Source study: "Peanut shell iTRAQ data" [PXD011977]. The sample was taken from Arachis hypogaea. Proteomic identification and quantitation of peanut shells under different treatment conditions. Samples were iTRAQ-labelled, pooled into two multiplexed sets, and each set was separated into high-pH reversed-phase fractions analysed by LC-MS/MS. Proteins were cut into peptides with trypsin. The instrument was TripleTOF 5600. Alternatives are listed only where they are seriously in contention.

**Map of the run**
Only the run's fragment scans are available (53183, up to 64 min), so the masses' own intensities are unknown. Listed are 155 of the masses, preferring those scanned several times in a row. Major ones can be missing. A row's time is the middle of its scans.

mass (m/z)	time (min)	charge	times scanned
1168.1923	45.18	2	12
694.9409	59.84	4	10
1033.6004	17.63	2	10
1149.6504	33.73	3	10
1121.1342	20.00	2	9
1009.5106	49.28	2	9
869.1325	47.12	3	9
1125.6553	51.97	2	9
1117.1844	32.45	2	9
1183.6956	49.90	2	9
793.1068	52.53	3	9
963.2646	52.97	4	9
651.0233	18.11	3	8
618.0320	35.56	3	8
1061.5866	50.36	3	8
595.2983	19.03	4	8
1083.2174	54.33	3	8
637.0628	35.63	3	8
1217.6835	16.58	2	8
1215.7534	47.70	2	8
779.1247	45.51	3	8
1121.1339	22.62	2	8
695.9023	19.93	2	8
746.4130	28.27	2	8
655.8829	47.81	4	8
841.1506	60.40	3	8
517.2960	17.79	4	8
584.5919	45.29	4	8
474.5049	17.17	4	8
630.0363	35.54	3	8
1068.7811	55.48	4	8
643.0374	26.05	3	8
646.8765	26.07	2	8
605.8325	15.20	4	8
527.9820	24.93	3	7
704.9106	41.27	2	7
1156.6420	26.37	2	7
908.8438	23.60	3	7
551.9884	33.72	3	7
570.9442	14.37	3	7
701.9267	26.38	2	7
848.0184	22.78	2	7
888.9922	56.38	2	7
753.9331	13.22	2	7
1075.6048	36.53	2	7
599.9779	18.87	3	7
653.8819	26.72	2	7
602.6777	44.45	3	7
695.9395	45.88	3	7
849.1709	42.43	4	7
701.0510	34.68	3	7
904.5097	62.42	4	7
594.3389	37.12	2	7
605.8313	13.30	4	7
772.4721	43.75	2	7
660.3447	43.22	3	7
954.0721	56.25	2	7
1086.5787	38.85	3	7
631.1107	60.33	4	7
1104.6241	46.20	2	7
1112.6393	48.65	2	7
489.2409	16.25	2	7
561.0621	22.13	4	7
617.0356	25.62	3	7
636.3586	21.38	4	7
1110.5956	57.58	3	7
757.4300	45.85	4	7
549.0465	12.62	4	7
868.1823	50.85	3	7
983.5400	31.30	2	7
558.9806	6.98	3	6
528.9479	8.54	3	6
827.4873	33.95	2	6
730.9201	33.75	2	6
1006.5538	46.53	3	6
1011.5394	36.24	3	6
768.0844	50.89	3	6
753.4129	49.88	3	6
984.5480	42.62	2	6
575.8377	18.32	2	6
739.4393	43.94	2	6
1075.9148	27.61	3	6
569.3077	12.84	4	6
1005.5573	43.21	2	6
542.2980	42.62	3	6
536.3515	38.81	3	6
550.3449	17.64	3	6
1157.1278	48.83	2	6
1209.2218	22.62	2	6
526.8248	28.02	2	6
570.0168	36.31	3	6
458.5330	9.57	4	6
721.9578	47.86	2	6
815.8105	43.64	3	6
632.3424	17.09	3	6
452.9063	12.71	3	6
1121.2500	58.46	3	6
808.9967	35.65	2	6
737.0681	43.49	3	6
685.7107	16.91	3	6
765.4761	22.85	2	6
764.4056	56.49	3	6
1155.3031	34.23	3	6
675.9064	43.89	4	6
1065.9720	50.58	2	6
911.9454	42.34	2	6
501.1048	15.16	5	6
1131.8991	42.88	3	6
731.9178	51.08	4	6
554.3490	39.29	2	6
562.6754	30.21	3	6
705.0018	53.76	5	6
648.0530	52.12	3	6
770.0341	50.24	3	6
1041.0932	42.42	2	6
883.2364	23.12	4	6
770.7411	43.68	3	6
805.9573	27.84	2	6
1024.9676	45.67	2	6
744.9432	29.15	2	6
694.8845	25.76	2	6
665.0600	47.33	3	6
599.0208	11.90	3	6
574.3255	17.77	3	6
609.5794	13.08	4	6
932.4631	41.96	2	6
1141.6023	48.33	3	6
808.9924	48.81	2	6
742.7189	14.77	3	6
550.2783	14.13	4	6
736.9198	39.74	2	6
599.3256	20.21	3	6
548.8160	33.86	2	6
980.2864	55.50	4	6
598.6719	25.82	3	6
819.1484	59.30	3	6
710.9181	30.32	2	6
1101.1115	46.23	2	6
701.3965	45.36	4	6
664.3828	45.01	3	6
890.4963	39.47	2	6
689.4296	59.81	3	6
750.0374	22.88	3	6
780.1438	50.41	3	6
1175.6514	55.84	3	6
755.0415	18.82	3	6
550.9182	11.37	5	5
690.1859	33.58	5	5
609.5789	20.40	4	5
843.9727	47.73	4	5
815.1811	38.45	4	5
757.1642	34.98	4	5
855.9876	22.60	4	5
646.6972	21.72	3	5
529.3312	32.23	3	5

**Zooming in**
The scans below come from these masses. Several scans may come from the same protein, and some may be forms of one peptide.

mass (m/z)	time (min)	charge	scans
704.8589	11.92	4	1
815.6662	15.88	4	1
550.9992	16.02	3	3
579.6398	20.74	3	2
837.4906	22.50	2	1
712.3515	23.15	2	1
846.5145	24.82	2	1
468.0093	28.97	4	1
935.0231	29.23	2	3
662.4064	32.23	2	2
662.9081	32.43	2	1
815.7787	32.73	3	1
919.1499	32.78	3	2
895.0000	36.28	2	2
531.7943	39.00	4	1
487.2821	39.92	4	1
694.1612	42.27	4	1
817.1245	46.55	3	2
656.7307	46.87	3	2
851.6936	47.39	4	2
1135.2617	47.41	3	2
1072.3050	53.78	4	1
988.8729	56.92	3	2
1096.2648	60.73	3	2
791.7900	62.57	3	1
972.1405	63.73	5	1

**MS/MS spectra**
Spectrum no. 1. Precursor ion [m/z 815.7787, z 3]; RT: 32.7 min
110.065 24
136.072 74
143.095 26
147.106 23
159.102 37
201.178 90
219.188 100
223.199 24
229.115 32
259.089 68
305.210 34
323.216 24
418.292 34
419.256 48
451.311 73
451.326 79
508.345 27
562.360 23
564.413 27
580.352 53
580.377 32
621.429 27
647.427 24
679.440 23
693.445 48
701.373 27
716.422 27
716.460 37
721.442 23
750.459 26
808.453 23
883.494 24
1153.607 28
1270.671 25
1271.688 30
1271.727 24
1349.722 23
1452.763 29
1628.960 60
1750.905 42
Best match: [iTRAQ8plex]-NPTVLDEDTYVEALEK[iTRAQ8plex] with an M+1 precursor
Estimated confidence: 0.70
Close rivals: none of these (0.30)
Ions assigned:
y(1)	451.31
y(2)	580.35
b(1)	419.26
y(3)	693.45
tag ion	305.21
b(4)	716.42
y(2)-H2O	562.36

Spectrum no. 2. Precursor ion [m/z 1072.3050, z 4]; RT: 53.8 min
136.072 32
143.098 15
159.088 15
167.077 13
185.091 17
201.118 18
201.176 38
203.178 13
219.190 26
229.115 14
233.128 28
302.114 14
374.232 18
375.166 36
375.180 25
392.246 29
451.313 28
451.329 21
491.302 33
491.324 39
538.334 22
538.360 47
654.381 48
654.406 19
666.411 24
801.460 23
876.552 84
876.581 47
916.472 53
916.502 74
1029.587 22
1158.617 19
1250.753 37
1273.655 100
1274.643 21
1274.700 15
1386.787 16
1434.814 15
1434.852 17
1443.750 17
Best match: [iTRAQ8plex]-SVYFDLEDIGNTTGQWDLYGSDAPSPYNPLQSK[iTRAQ8plex]
Estimated confidence: 0.90
Ions assigned:
b(8)	1273.66
y(5)	876.55
b(5)	916.47
b(3)	654.38
y(2)	538.36
b(2)	491.32
int. PYN	375.17
b(1)	392.25
y(1)	451.31
y(3)	666.41
b(4)	801.46
b(7)	1158.62
b(10)	1443.75
y(10)	1434.81

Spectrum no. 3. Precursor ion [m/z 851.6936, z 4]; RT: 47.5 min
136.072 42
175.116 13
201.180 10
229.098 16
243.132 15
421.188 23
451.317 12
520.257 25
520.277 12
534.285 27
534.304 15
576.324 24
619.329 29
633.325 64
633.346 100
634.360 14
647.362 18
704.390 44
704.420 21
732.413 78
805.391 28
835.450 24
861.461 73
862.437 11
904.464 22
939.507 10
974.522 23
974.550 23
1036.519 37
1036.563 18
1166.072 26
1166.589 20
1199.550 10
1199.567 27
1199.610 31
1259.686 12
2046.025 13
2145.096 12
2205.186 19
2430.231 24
Best match: [iTRAQ8plex]-NDLGMSNYPMVPGHEVVGEVLEVGSNVTR
Estimated confidence: 0.90
Ions assigned:
y(7)	732.41
y(6)	633.33
b(4)	704.39
b(7)	1036.52
b(8)	1199.57
b(2)	534.29
b(19)++	1166.07
y(9)	974.52
b(6)-H2O	904.46
b(3)	647.36
y(1)	175.12
y(16)++	862.44
y(18)++	939.51

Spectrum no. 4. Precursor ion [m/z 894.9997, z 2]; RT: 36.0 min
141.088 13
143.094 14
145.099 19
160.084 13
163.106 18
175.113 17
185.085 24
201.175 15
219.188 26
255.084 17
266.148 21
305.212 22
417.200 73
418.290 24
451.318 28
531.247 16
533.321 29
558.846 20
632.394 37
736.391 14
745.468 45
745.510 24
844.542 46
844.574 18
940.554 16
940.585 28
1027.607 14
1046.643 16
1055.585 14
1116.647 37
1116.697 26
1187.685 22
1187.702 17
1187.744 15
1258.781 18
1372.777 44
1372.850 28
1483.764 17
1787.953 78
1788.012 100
Best match: [iTRAQ8plex]-IDVIVSNAAANPSVD
Estimated confidence: 0.99
Ions assigned:
y(4)	417.20
b(5)	844.54
b(4)	745.47
b(11)	1372.78
b(8)	1116.65
b(3)	632.39
b(2)	533.32
b(1)	418.29
tag ion	305.21
b(9)	1187.70
y(5)	531.25
b(7)-H2O	1027.61

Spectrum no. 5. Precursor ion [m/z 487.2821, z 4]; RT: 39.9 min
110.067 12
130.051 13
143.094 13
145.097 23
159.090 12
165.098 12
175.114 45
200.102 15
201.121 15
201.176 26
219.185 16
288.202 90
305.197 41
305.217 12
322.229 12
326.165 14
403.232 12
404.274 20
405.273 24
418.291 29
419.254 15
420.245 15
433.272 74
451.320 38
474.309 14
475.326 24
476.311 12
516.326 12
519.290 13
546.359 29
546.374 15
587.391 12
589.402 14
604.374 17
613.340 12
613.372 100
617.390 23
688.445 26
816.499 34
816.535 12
Best match: [iTRAQ8plex]-QIAAQFQEIPLDLR
Estimated confidence: 0.99
Ions assigned:
y(5)	613.37
y(2)	288.20
b(1)	433.27
b(5)	816.50
b(2)	546.36
b(4)	688.45
a(1)	405.27
b(3)	617.39
y(7)-H2O++	419.25
a(3)	589.40
y(4)	516.33
tag ion	305.22
y(3)	403.23

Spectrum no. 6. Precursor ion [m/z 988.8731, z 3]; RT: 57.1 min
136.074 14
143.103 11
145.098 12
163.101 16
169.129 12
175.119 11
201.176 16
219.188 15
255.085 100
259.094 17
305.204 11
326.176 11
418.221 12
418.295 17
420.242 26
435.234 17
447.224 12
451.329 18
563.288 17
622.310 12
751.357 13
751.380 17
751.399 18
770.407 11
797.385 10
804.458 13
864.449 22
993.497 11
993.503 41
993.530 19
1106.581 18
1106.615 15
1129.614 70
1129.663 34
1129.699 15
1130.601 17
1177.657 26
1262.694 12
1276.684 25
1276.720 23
Best match: [iTRAQ8plex]-DMAELELAVGQNLFPVEQLGAPYR
Estimated confidence: 0.90
Ions assigned:
y(10)	1129.61
b(1)	420.24
b(9)	1276.68
b(5)	864.45
b(7)	1106.58
y(5)	563.29
y(3)	435.23
immonium Y	136.07
b(4)	751.36
b(3)	622.31
int. PVE	326.18
y(1)	175.12
b(6)	993.50

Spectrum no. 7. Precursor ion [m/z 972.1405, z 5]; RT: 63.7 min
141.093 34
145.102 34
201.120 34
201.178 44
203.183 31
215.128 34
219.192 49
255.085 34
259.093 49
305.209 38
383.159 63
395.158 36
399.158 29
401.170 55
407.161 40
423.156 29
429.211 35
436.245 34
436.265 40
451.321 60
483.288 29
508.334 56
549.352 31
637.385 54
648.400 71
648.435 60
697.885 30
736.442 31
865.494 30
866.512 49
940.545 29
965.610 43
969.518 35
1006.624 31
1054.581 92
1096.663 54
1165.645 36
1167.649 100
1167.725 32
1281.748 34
Best match: [iTRAQ8plex]-MLVYQDLLTGDELLSDSFPYK[iTRAQ8plex]EIENGILWEVEGK[iTRAQ8plex]
Estimated confidence: 0.60
Close rivals: none of these (0.40)
Ions assigned:
b(7)	1167.65
b(3)	648.40
y(1)	451.32
y(2)	508.33
y(3)	637.39
tag ion	305.21
int. LWE	429.21
b(1)	436.25
y(4)	736.44
y(5)	865.49

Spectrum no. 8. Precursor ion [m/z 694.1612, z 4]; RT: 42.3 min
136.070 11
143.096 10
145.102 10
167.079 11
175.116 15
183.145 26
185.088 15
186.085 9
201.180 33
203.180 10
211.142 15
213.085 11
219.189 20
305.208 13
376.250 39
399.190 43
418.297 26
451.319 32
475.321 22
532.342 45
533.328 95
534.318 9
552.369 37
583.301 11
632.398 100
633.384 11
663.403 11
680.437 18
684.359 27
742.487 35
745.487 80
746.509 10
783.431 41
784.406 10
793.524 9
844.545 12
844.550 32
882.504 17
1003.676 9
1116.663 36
Relative to scan 4, the neutral mass is about 984.63 Da heavier. Recurring here: scan 4's b(1), b(2), b(3), b(5) and b(8).
Best match: [iTRAQ8plex]-IDVIVSNAAANPSVDPILQTK[iTRAQ8plex]
Estimated confidence: 0.99
Ions assigned:
b(3)	632.40
b(2)	533.33
b(4)	745.49
int. PSVD	399.19
y(2)	552.37
b(8)	1116.66
y(1)	451.32
b(1)	418.30
y(3)	680.44
b(5)	844.55
y(3)-NH3	663.40
y(4)	793.52

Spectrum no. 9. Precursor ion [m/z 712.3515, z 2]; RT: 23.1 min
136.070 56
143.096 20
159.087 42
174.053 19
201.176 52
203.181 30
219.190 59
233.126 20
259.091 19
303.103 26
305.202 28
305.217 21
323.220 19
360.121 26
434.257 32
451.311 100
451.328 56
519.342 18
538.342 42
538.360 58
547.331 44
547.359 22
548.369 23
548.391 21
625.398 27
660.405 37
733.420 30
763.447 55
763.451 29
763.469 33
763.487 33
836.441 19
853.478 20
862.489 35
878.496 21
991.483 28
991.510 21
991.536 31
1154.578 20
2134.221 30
Best match: [Acetyl]-MEGWDPNTK[iTRAQ8plex]
Estimated confidence: 0.99
Ions assigned:
y(1)	451.31
y(4)	763.47
b(3)	360.12
b(2)	303.10
y(5)	878.50
tag ion	305.22

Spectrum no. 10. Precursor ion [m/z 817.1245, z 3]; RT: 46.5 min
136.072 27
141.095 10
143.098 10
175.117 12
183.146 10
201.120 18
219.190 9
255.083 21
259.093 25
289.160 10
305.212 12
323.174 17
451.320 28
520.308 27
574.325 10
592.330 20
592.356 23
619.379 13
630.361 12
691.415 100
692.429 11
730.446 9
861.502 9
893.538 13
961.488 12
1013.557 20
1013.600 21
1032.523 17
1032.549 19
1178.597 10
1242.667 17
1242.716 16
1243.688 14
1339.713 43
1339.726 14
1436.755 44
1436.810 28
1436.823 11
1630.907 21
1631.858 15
Best match: [iTRAQ8plex]-TWVPPQPPPIAMAEAAEAIR
Estimated confidence: 0.90
Ions assigned:
b(3)	691.42
y(14)	1436.76
y(13)	1339.71
b(6)	1013.56
b(2)	592.33
y(10)	1032.52
int. PPQ	323.17
y(12)	1242.67
y(1)	175.12
y(9)	961.49
tag ion	305.21
y(6)	630.36
b(2)-H2O	574.33

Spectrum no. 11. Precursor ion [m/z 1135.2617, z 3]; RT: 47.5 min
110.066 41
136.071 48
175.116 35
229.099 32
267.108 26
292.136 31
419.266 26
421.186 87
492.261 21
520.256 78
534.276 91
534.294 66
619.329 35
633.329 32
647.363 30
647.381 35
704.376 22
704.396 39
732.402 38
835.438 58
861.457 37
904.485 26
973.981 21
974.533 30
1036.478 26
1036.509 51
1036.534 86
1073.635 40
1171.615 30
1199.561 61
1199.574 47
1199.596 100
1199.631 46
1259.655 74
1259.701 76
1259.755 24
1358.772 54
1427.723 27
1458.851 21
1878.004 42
The same neutral mass as scan 3, at another charge and at about the same time. Shared peaks include scan 3's b(3), b(4), b(7), b(8), y(1), y(6), y(7) and y(9).
Best match: [iTRAQ8plex]-NDLGMSNYPMVPGHEVVGEVLEVGSNVTR
Estimated confidence: 0.90
Ions assigned:
b(2)	534.28
int. PGHE	421.19
int. PGHEV	520.26
y(12)	1259.66
b(8)	1199.56
b(5)	835.44
b(7)	1036.51
y(18)	1878.00
b(4)	704.40
y(7)	732.40
y(8)	861.46
y(1)	175.12
y(6)	633.33
y(9)	974.53
b(3)	647.36

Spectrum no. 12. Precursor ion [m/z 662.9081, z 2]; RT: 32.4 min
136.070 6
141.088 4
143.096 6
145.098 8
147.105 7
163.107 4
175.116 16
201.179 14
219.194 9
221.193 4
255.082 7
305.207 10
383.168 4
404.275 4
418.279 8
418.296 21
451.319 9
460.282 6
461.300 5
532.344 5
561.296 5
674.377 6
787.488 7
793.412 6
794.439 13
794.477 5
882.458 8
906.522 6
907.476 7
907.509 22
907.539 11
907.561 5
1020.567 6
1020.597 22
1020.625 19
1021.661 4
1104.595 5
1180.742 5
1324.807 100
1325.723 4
Best match: [iTRAQ8plex]-IIGFETAIR with an M+1 precursor
Estimated confidence: 0.75
Close rivals: none of these (0.25)
Ions assigned:
b(1)	418.30
y(1)	175.12
tag ion	305.21
y(7)	793.41
y(4)	460.28
y(8)	906.52

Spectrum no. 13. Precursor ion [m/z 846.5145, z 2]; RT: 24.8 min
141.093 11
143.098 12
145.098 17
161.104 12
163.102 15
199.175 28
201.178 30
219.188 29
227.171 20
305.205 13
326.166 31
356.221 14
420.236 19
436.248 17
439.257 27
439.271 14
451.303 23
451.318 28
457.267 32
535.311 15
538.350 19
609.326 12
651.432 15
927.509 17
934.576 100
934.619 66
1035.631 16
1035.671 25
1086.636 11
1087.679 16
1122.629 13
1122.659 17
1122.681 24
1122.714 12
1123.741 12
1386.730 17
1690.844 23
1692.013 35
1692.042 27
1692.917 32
Best match: LIETLSTPSVLSK[iTRAQ8plex]
Estimated confidence: 0.99
Ions assigned:
y(6)	934.58
precursor	1692.01
b(4)	457.27
y(1)	451.32
b(4)-H2O	439.26
b(2)	227.17
y(2)	538.35
y(8)	1122.66
y(7)	1035.63
y(3)	651.43
b(3)	356.22

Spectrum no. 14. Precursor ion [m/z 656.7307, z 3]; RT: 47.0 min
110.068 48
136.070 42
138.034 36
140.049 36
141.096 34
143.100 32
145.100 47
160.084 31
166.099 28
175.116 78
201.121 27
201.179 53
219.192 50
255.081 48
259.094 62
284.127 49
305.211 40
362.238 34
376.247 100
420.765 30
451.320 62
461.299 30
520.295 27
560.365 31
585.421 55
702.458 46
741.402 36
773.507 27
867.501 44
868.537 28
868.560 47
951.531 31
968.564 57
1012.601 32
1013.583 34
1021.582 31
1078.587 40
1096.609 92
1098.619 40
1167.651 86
Best match: [iTRAQ8plex]-GVVAAAVELLHSQTIR
Estimated confidence: 0.70
Close rivals: [iTRAQ8plex]-VGPTVESSRK[iTRAQ8plex]SGR (0.05); none of these (0.25)
More than one peptide fits the precursor and some of the fragments.
Ions assigned (top candidate):
y(9)	1096.61
y(1)	175.12
b(5)	702.46
tag ion	305.21
y(9)-H2O	1078.59
y(6)	741.40
b(1)	362.24
b(3)	560.37
b(2)	461.30

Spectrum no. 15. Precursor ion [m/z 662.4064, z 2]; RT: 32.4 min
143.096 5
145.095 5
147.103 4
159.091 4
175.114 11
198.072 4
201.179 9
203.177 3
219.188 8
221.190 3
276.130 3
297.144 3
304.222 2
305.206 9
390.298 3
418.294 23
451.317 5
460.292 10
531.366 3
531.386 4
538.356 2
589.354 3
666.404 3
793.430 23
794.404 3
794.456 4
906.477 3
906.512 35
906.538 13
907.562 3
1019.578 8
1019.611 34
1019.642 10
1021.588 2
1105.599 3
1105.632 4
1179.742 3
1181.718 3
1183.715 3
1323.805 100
Best match: [iTRAQ8plex]-IIGFETAIR
Estimated confidence: 0.90
Ions assigned:
precursor	1323.81
y(8)	906.51
y(7)	793.43
y(4)	460.29
b(2)	531.39

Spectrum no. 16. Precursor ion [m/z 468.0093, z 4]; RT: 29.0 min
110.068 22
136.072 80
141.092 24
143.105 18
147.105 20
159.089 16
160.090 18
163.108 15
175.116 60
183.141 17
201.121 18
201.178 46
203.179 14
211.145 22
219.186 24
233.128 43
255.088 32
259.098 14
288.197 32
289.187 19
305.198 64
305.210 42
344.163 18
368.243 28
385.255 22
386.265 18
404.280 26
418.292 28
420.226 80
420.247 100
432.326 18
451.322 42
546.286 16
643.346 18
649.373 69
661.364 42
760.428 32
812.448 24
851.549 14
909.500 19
Best match: [iTRAQ8plex]-DPSGVLSPYTYPLR
Estimated confidence: 0.90
Ions assigned:
b(1)	420.25
y(5)	649.37
y(1)	175.12
b(4)	661.36
b(5)	760.43
y(6)	812.45
y(3)	385.26
y(7)	909.50
b(4)-H2O	643.35

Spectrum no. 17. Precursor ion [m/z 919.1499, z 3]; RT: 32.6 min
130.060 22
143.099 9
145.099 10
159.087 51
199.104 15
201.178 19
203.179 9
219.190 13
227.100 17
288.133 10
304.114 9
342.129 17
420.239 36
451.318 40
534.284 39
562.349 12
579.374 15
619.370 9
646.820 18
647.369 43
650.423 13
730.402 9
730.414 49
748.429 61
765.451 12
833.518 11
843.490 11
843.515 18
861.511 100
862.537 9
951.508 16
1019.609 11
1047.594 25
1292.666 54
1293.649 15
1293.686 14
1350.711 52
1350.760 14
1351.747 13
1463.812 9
Best match: [iTRAQ8plex]-DNLTLWTSDIPEDGEDAQK[iTRAQ8plex]
Estimated confidence: 0.85
Close rivals: [iTRAQ8plex]-DNLTLWTSDIPEDGADEQK[iTRAQ8plex] (0.10)
More than one peptide fits the precursor and some of the fragments.
Ions assigned (top candidate):
b(5)	861.51
b(4)	748.43
b(9)	1350.71
b(3)	647.37
y(1)	451.32
b(2)	534.28
b(1)	420.24
b(6)	1047.59
y(9)++	646.82
int. PED	342.13
y(6)	951.51
y(2)	579.37
y(3)	650.42
y(4)	765.45
y(2)-NH3	562.35
b(5)-H2O	843.49
int. WT	288.13
b(4)-H2O	730.40
a(3)	619.37
int. TSD	304.11

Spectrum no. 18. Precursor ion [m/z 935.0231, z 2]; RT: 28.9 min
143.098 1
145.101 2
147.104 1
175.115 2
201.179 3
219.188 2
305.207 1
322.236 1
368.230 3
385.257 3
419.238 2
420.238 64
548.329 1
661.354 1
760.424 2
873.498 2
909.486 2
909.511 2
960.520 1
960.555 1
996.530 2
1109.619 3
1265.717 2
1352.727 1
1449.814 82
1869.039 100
The same neutral mass as scan 16, in a different charge state and at about the same time. The peaks in common include scan 16's b(1), b(4), b(5), y(3) and y(7).
Best match: [iTRAQ8plex]-DPSGVLSPYTYPLR
Estimated confidence: 0.99
Ions assigned:
b(1)	420.24
y(9)	1109.62
y(3)-NH3	368.23
y(3)	385.26
y(7)	909.49
b(5)	760.42
b(6)	873.50
y(8)	996.53
b(4)	661.35
y(4)	548.33
y(12)	1352.73
b(7)	960.52

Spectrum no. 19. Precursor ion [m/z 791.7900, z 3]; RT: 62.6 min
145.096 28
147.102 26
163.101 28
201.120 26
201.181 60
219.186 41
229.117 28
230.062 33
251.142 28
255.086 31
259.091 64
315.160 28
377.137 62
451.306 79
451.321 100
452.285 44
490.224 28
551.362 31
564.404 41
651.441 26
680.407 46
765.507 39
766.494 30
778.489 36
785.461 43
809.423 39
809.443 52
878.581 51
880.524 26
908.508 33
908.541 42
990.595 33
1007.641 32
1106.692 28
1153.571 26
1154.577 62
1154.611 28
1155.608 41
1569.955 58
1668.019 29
Best match: [iTRAQ8plex]-FVEEVMDLVELNSLK[iTRAQ8plex]
Estimated confidence: 0.99
Ions assigned:
y(1)	451.32
b(7)	1154.58
b(4)	809.44
y(5)	878.58
b(3)	680.41
b(1)	452.29
y(2)	564.40
y(6)-NH3	990.60
b(5)	908.51
b(2)	551.36
y(7)	1106.69
y(3)	651.44

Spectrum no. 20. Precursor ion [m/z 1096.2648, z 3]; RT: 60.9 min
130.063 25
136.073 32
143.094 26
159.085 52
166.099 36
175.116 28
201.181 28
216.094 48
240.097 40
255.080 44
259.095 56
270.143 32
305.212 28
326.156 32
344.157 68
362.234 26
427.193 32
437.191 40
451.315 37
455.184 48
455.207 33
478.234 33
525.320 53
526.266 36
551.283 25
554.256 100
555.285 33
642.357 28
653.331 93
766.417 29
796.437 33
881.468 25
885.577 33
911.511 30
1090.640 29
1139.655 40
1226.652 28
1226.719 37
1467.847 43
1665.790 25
Best match: no peptide assigned

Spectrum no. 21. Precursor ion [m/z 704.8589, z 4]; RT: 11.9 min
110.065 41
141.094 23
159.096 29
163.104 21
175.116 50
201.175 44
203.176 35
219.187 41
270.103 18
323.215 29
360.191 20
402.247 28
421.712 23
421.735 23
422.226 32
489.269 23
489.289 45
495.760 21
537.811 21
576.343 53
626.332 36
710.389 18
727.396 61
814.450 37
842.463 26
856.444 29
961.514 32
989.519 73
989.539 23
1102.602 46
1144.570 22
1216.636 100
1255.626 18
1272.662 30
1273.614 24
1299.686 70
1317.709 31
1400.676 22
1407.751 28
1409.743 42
Best match: [iTRAQ8plex]-RDHEFINTVQEGTEETHSQVR
Estimated confidence: 0.99
Ions assigned:
b(7)	1216.64
b(5)	989.52
b(8)-H2O	1299.69
y(6)	727.40
b(2)	576.34
y(1)	175.12
b(6)	1102.60
y(5)	626.33
a(5)	961.51
b(8)	1317.71
y(7)	856.44
y(3)	402.25
y(4)	489.27

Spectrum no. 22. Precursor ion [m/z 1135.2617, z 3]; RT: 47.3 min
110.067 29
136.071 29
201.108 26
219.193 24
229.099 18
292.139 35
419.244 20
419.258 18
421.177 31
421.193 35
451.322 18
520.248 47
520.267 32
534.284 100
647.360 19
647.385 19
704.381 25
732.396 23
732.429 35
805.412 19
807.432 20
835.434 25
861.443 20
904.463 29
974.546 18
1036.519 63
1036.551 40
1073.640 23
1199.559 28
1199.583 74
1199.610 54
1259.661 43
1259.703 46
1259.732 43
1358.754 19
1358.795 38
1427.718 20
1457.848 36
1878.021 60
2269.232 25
The same precursor as scan 11 and at about the same time. The peaks in common include that scan's b(3), b(4), b(5), b(7), b(8), y(7), y(8) and y(12).
Best match: [iTRAQ8plex]-NDLGMSNYPMVPGHEVVGEVLEVGSNVTR
Estimated confidence: 0.90
Ions assigned:
b(2)	534.28
b(7)	1036.52
int. PGHEV	520.25
y(12)	1259.66
int. PGH	292.14
b(6)-H2O	904.46
b(8)	1199.56
b(5)	835.43
b(4)	704.38
y(7)	732.40
a(5)	807.43
y(8)	861.44
b(3)	647.36
y(13)	1358.75
b(1)	419.26

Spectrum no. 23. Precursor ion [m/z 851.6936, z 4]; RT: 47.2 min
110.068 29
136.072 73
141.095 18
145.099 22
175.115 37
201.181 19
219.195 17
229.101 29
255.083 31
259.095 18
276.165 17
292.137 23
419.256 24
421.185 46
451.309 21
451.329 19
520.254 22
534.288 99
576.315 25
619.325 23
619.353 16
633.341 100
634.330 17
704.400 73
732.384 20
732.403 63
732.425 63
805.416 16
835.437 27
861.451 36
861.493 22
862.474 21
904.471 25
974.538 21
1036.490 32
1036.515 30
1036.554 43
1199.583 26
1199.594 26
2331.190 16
The same precursor as scan 3 and at about the same time. Recurring here: scan 3's b(2), b(4), b(7), b(8), y(6), y(7) and y(9).
Best match: [iTRAQ8plex]-NDLGMSNYPMVPGHEVVGEVLEVGSNVTR
Estimated confidence: 0.90
Ions assigned:
y(6)	633.34
b(2)	534.29
b(4)	704.40
y(7)	732.40
int. PGHE	421.19
y(8)	861.45
b(7)	1036.52
int. PM	229.10
b(5)	835.44
b(8)	1199.58
y(5)	576.32
b(6)-H2O	904.47
b(1)	419.26
int. PGHEVV	619.33
int. PGHEV	520.25
y(9)	974.54
y(16)++	862.47
y(2)	276.17

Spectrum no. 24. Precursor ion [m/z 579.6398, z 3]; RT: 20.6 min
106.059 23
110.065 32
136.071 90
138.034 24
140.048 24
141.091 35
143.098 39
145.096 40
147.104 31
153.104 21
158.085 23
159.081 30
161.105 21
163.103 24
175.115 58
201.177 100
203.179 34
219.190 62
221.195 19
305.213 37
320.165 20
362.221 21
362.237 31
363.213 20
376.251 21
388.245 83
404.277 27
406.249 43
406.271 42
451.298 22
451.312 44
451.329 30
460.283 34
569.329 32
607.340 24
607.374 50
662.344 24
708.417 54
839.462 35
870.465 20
Best match: [iTRAQ8plex]-TYSNQMTFATIR
Estimated confidence: 0.45
Close rivals: none of these (0.55)
Ions assigned:
y(6)	708.42
tag ion	305.21
y(4)	460.28
b(2)	569.33

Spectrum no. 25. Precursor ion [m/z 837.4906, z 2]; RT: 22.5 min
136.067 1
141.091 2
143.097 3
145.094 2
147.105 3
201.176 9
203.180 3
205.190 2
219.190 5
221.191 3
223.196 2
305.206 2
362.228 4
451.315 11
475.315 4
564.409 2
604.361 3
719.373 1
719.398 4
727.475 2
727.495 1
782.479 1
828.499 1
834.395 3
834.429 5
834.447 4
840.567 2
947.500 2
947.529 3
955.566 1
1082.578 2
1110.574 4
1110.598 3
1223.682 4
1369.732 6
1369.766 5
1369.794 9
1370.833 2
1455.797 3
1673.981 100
Best match: [iTRAQ8plex]-GLEDDIYIK[iTRAQ8plex]
Estimated confidence: 0.99
Ions assigned:
y(1)	451.32
b(5)	834.43
b(7)	1110.57
b(1)	362.23
b(4)	719.40
b(2)	475.32
b(3)	604.36
b(6)	947.50
y(2)	564.41
y(3)	727.48
y(5)	955.57

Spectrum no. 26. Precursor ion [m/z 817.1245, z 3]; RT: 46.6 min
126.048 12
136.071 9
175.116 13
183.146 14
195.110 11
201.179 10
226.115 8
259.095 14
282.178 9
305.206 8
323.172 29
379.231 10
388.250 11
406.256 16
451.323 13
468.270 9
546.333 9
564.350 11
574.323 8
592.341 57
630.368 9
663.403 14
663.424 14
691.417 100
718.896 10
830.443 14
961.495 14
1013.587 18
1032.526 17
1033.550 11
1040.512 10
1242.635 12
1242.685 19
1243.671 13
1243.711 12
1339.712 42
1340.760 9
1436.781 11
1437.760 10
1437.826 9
Same precursor as scan 10 and at about the same time. The peaks in common include that scan's b(2), b(3), y(1), y(6), y(9), y(10), y(13) and y(14).
Best match: [iTRAQ8plex]-TWVPPQPPPIAMAEAAEAIR
Estimated confidence: 0.99
Ions assigned:
b(3)	691.42
b(2)	592.34
y(13)	1339.71
int. PPQ	323.17
b(6)	1013.59
y(10)	1032.53
b(1)	406.26
y(8)	830.44
y(9)	961.50
a(3)	663.40
y(1)	175.12
y(12)	1242.64
y(14)	1436.78
a(2)	564.35
y(14)++	718.90
y(6)	630.37
b(2)-H2O	574.32

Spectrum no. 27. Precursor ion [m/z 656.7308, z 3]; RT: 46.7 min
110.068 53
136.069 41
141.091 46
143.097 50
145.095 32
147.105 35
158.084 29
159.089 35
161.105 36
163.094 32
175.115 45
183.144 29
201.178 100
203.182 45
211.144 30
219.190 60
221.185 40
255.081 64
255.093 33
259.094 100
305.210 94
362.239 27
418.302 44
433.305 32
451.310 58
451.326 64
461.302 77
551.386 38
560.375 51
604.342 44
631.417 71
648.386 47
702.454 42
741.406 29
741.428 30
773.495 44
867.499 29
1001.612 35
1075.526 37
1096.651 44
Best match: [iTRAQ8plex]-GVVAAAVELLHSQTIR
Estimated confidence: 0.99
Ions assigned:
b(2)	461.30
b(4)	631.42
b(3)	560.38
y(5)	604.34
b(6)	773.50
b(9)-H2O	1096.65
b(5)	702.45
b(8)	1001.61
a(2)	433.31
y(6)	741.41
b(1)	362.24

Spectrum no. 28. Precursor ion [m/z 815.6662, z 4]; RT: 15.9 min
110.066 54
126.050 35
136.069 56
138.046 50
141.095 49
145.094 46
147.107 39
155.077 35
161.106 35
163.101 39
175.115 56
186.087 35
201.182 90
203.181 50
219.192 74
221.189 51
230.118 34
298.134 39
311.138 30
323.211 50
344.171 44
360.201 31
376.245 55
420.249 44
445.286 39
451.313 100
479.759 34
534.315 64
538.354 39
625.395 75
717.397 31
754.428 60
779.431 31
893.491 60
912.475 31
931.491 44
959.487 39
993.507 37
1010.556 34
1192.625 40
Best match: [iTRAQ8plex]-ASAASSNTESVSEANTQFYQQESSK[iTRAQ8plex]
Estimated confidence: 0.90
Ions assigned:
y(1)	451.31
b(3)	534.32
y(4)	754.43
b(1)	376.25
y(2)	538.35
y(6)-NH3	993.51
y(6)	1010.56
b(6)	779.43

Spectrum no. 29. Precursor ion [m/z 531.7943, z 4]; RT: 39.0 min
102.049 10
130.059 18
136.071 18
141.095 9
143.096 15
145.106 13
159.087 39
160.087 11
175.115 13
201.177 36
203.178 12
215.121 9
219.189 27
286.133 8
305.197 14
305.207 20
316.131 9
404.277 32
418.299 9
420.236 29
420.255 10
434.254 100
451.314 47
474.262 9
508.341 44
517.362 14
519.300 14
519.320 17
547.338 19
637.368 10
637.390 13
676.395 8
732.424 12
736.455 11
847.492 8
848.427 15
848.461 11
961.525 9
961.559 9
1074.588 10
Best match: [iTRAQ8plex]-EIENGILWEVEGK[iTRAQ8plex]
Estimated confidence: 0.90
Ions assigned:
b(1)	434.25
y(1)	451.31
y(2)	508.34
b(2)	547.34
y(3)	637.39
y(5)-NH3	848.46
y(4)	736.46
b(3)	676.40
y(5)-H2O	847.49

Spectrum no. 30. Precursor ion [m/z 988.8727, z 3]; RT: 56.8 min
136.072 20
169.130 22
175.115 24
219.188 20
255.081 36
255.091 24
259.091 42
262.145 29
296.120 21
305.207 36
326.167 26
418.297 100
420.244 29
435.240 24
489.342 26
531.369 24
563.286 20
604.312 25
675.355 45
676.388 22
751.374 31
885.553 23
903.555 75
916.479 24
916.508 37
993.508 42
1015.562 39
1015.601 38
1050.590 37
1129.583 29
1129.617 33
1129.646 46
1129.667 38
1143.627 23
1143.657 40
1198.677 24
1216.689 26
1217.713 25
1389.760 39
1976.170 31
The same precursor as scan 6 and at about the same time. Shared peaks include that scan's b(1), b(4), b(6), y(3) and y(10).
Best match: [iTRAQ8plex]-DMAELELAVGQNLFPVEQLGAPYR
Estimated confidence: 0.90
Ions assigned:
b(6)	993.51
y(12)	1389.76
y(10)	1129.62
b(4)	751.37
b(1)	420.24
b(3)-H2O	604.31
y(3)	435.24
y(8)-NH3	916.48
y(6)	676.39

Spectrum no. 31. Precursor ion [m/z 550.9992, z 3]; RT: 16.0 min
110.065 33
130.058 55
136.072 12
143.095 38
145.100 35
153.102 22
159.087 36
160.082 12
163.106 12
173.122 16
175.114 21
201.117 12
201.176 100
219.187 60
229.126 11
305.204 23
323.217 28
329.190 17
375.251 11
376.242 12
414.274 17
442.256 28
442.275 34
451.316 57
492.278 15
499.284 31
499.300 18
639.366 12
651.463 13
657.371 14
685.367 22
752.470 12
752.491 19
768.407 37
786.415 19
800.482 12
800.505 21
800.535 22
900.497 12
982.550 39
Best match: [iTRAQ8plex]-HGWTLTVTK[iTRAQ8plex]
Estimated confidence: 0.80
Close rivals: none of these (0.20)
Ions assigned:
y(1)	451.32
b(6)-H2O	982.55
b(4)-H2O	768.41
b(1)	442.28
b(3)	685.37
b(4)	786.42
y(4)	752.49
b(2)	499.30
a(1)	414.27
a(3)	657.37

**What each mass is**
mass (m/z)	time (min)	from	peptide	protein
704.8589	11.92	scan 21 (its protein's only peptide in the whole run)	[iTRAQ8plex]-RDHEFINTVQEGTEETHSQVR	ATP-dependent RNA helicase (A0A445C1K7) (rests on one peptide)
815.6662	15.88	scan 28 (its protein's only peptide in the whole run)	[iTRAQ8plex]-ASAASSNTESVSEANTQFYQQESSK[iTRAQ8plex]	Agamous-like MADS-box protein (A0A445C3N1) (rests on one peptide)
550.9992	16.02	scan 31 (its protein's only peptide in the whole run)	[iTRAQ8plex]-HGWTLTVTK[iTRAQ8plex] (uncertain)	Cupin type-1 domain-containing protein (A0A444Z9S0), if the peptide is right (rests on one peptide)
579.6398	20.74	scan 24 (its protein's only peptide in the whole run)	[iTRAQ8plex]-TYSNQMTFATIR (only a guess)	Serine carboxypeptidase-like (A0A445EBI8), if the peptide is right (rests on one peptide)
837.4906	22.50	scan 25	[iTRAQ8plex]-GLEDDIYIK[iTRAQ8plex]	alpha-glucosidase (A0A444WNW7)
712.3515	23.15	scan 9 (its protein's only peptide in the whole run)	[Acetyl]-MEGWDPNTK[iTRAQ8plex]	Ubiquitin-fold modifier-conjugating enzyme 1 (A0A445C905) (rests on one peptide)
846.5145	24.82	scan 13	LIETLSTPSVLSK[iTRAQ8plex]	WPP domain-containing protein (A0A444WNW6)
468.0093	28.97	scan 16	[iTRAQ8plex]-DPSGVLSPYTYPLR	Putative cinnamyl alcohol dehydrogenase (A0A444XVB0)
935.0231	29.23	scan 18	[iTRAQ8plex]-DPSGVLSPYTYPLR	Putative cinnamyl alcohol dehydrogenase (A0A444XVB0)
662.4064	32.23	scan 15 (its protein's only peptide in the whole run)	[iTRAQ8plex]-IIGFETAIR	Suppressor of forked domain-containing protein (A0A445CPT5) (rests on one peptide)
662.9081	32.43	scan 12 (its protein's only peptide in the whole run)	[iTRAQ8plex]-IIGFETAIR with an M+1 precursor (uncertain)	Suppressor of forked domain-containing protein (A0A445CPT5), if the peptide is right (rests on one peptide)
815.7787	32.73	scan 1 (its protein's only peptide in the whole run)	[iTRAQ8plex]-NPTVLDEDTYVEALEK[iTRAQ8plex] with an M+1 precursor (uncertain)	Protein DGCR14 (A0A444YFU9), if the peptide is right (rests on one peptide)
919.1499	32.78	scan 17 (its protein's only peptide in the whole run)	[iTRAQ8plex]-DNLTLWTSDIPEDGEDAQK[iTRAQ8plex]	14-3-3 domain-containing protein (A0A445ACY5) (rests on one peptide)
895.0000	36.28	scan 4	[iTRAQ8plex]-IDVIVSNAAANPSVD	Tropinone reductase-like 3 (A0A445AY07)
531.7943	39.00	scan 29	[iTRAQ8plex]-EIENGILWEVEGK[iTRAQ8plex]	Translationally-controlled tumor protein homolog (A0A6B9VAY7)
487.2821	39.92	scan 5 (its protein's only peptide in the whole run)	[iTRAQ8plex]-QIAAQFQEIPLDLR	Eukaryotic translation initiation factor 3 subunit F (A0A444X2Q0) (rests on one peptide)
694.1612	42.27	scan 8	[iTRAQ8plex]-IDVIVSNAAANPSVDPILQTK[iTRAQ8plex]	Tropinone reductase-like 3 (A0A445AY07)
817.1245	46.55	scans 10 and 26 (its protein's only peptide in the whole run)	[iTRAQ8plex]-TWVPPQPPPIAMAEAAEAIR	Peroxisomal membrane protein PEX14 (A0A445AUI3) (rests on one peptide)
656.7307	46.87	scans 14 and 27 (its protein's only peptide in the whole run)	[iTRAQ8plex]-GVVAAAVELLHSQTIR	RNA helicase (A0A445E7Q7) (rests on one peptide)
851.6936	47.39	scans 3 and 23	[iTRAQ8plex]-NDLGMSNYPMVPGHEVVGEVLEVGSNVTR	Putative cinnamyl alcohol dehydrogenase (A0A444XVB0)
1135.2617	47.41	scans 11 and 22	[iTRAQ8plex]-NDLGMSNYPMVPGHEVVGEVLEVGSNVTR	Putative cinnamyl alcohol dehydrogenase (A0A444XVB0)
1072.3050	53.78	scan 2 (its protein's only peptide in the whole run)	[iTRAQ8plex]-SVYFDLEDIGNTTGQWDLYGSDAPSPYNPLQSK[iTRAQ8plex]	Photosystem I reaction center subunit VI (Q06H28) (rests on one peptide)
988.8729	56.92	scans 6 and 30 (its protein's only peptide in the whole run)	[iTRAQ8plex]-DMAELELAVGQNLFPVEQLGAPYR	Conserved oligomeric Golgi complex subunit 5 (A0A445C3T7) (rests on one peptide)
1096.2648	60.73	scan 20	no label	-
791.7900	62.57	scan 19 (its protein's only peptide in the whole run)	[iTRAQ8plex]-FVEEVMDLVELNSLK[iTRAQ8plex]	ABC transporter G family member (A0A444Y907) (rests on one peptide)
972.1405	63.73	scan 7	[iTRAQ8plex]-MLVYQDLLTGDELLSDSFPYK[iTRAQ8plex]EIENGILWEVEGK[iTRAQ8plex] (uncertain)	Translationally-controlled tumor protein homolog (A0A6B9VAY7), if the peptide is right

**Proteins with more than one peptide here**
- Scans 3, 11, 16, 18, 22 and 23: 2 peptides of Putative cinnamyl alcohol dehydrogenase (Ahy_B09g099967, A0A444XVB0). These scans cover residues 17-30 and 56-84 of its 357 residues.
- Scans 4 and 8: 2 peptides of Tropinone reductase-like 3 (Ahy_B01g056088, A0A445AY07). These scans cover residues 85-105 of its 250 residues.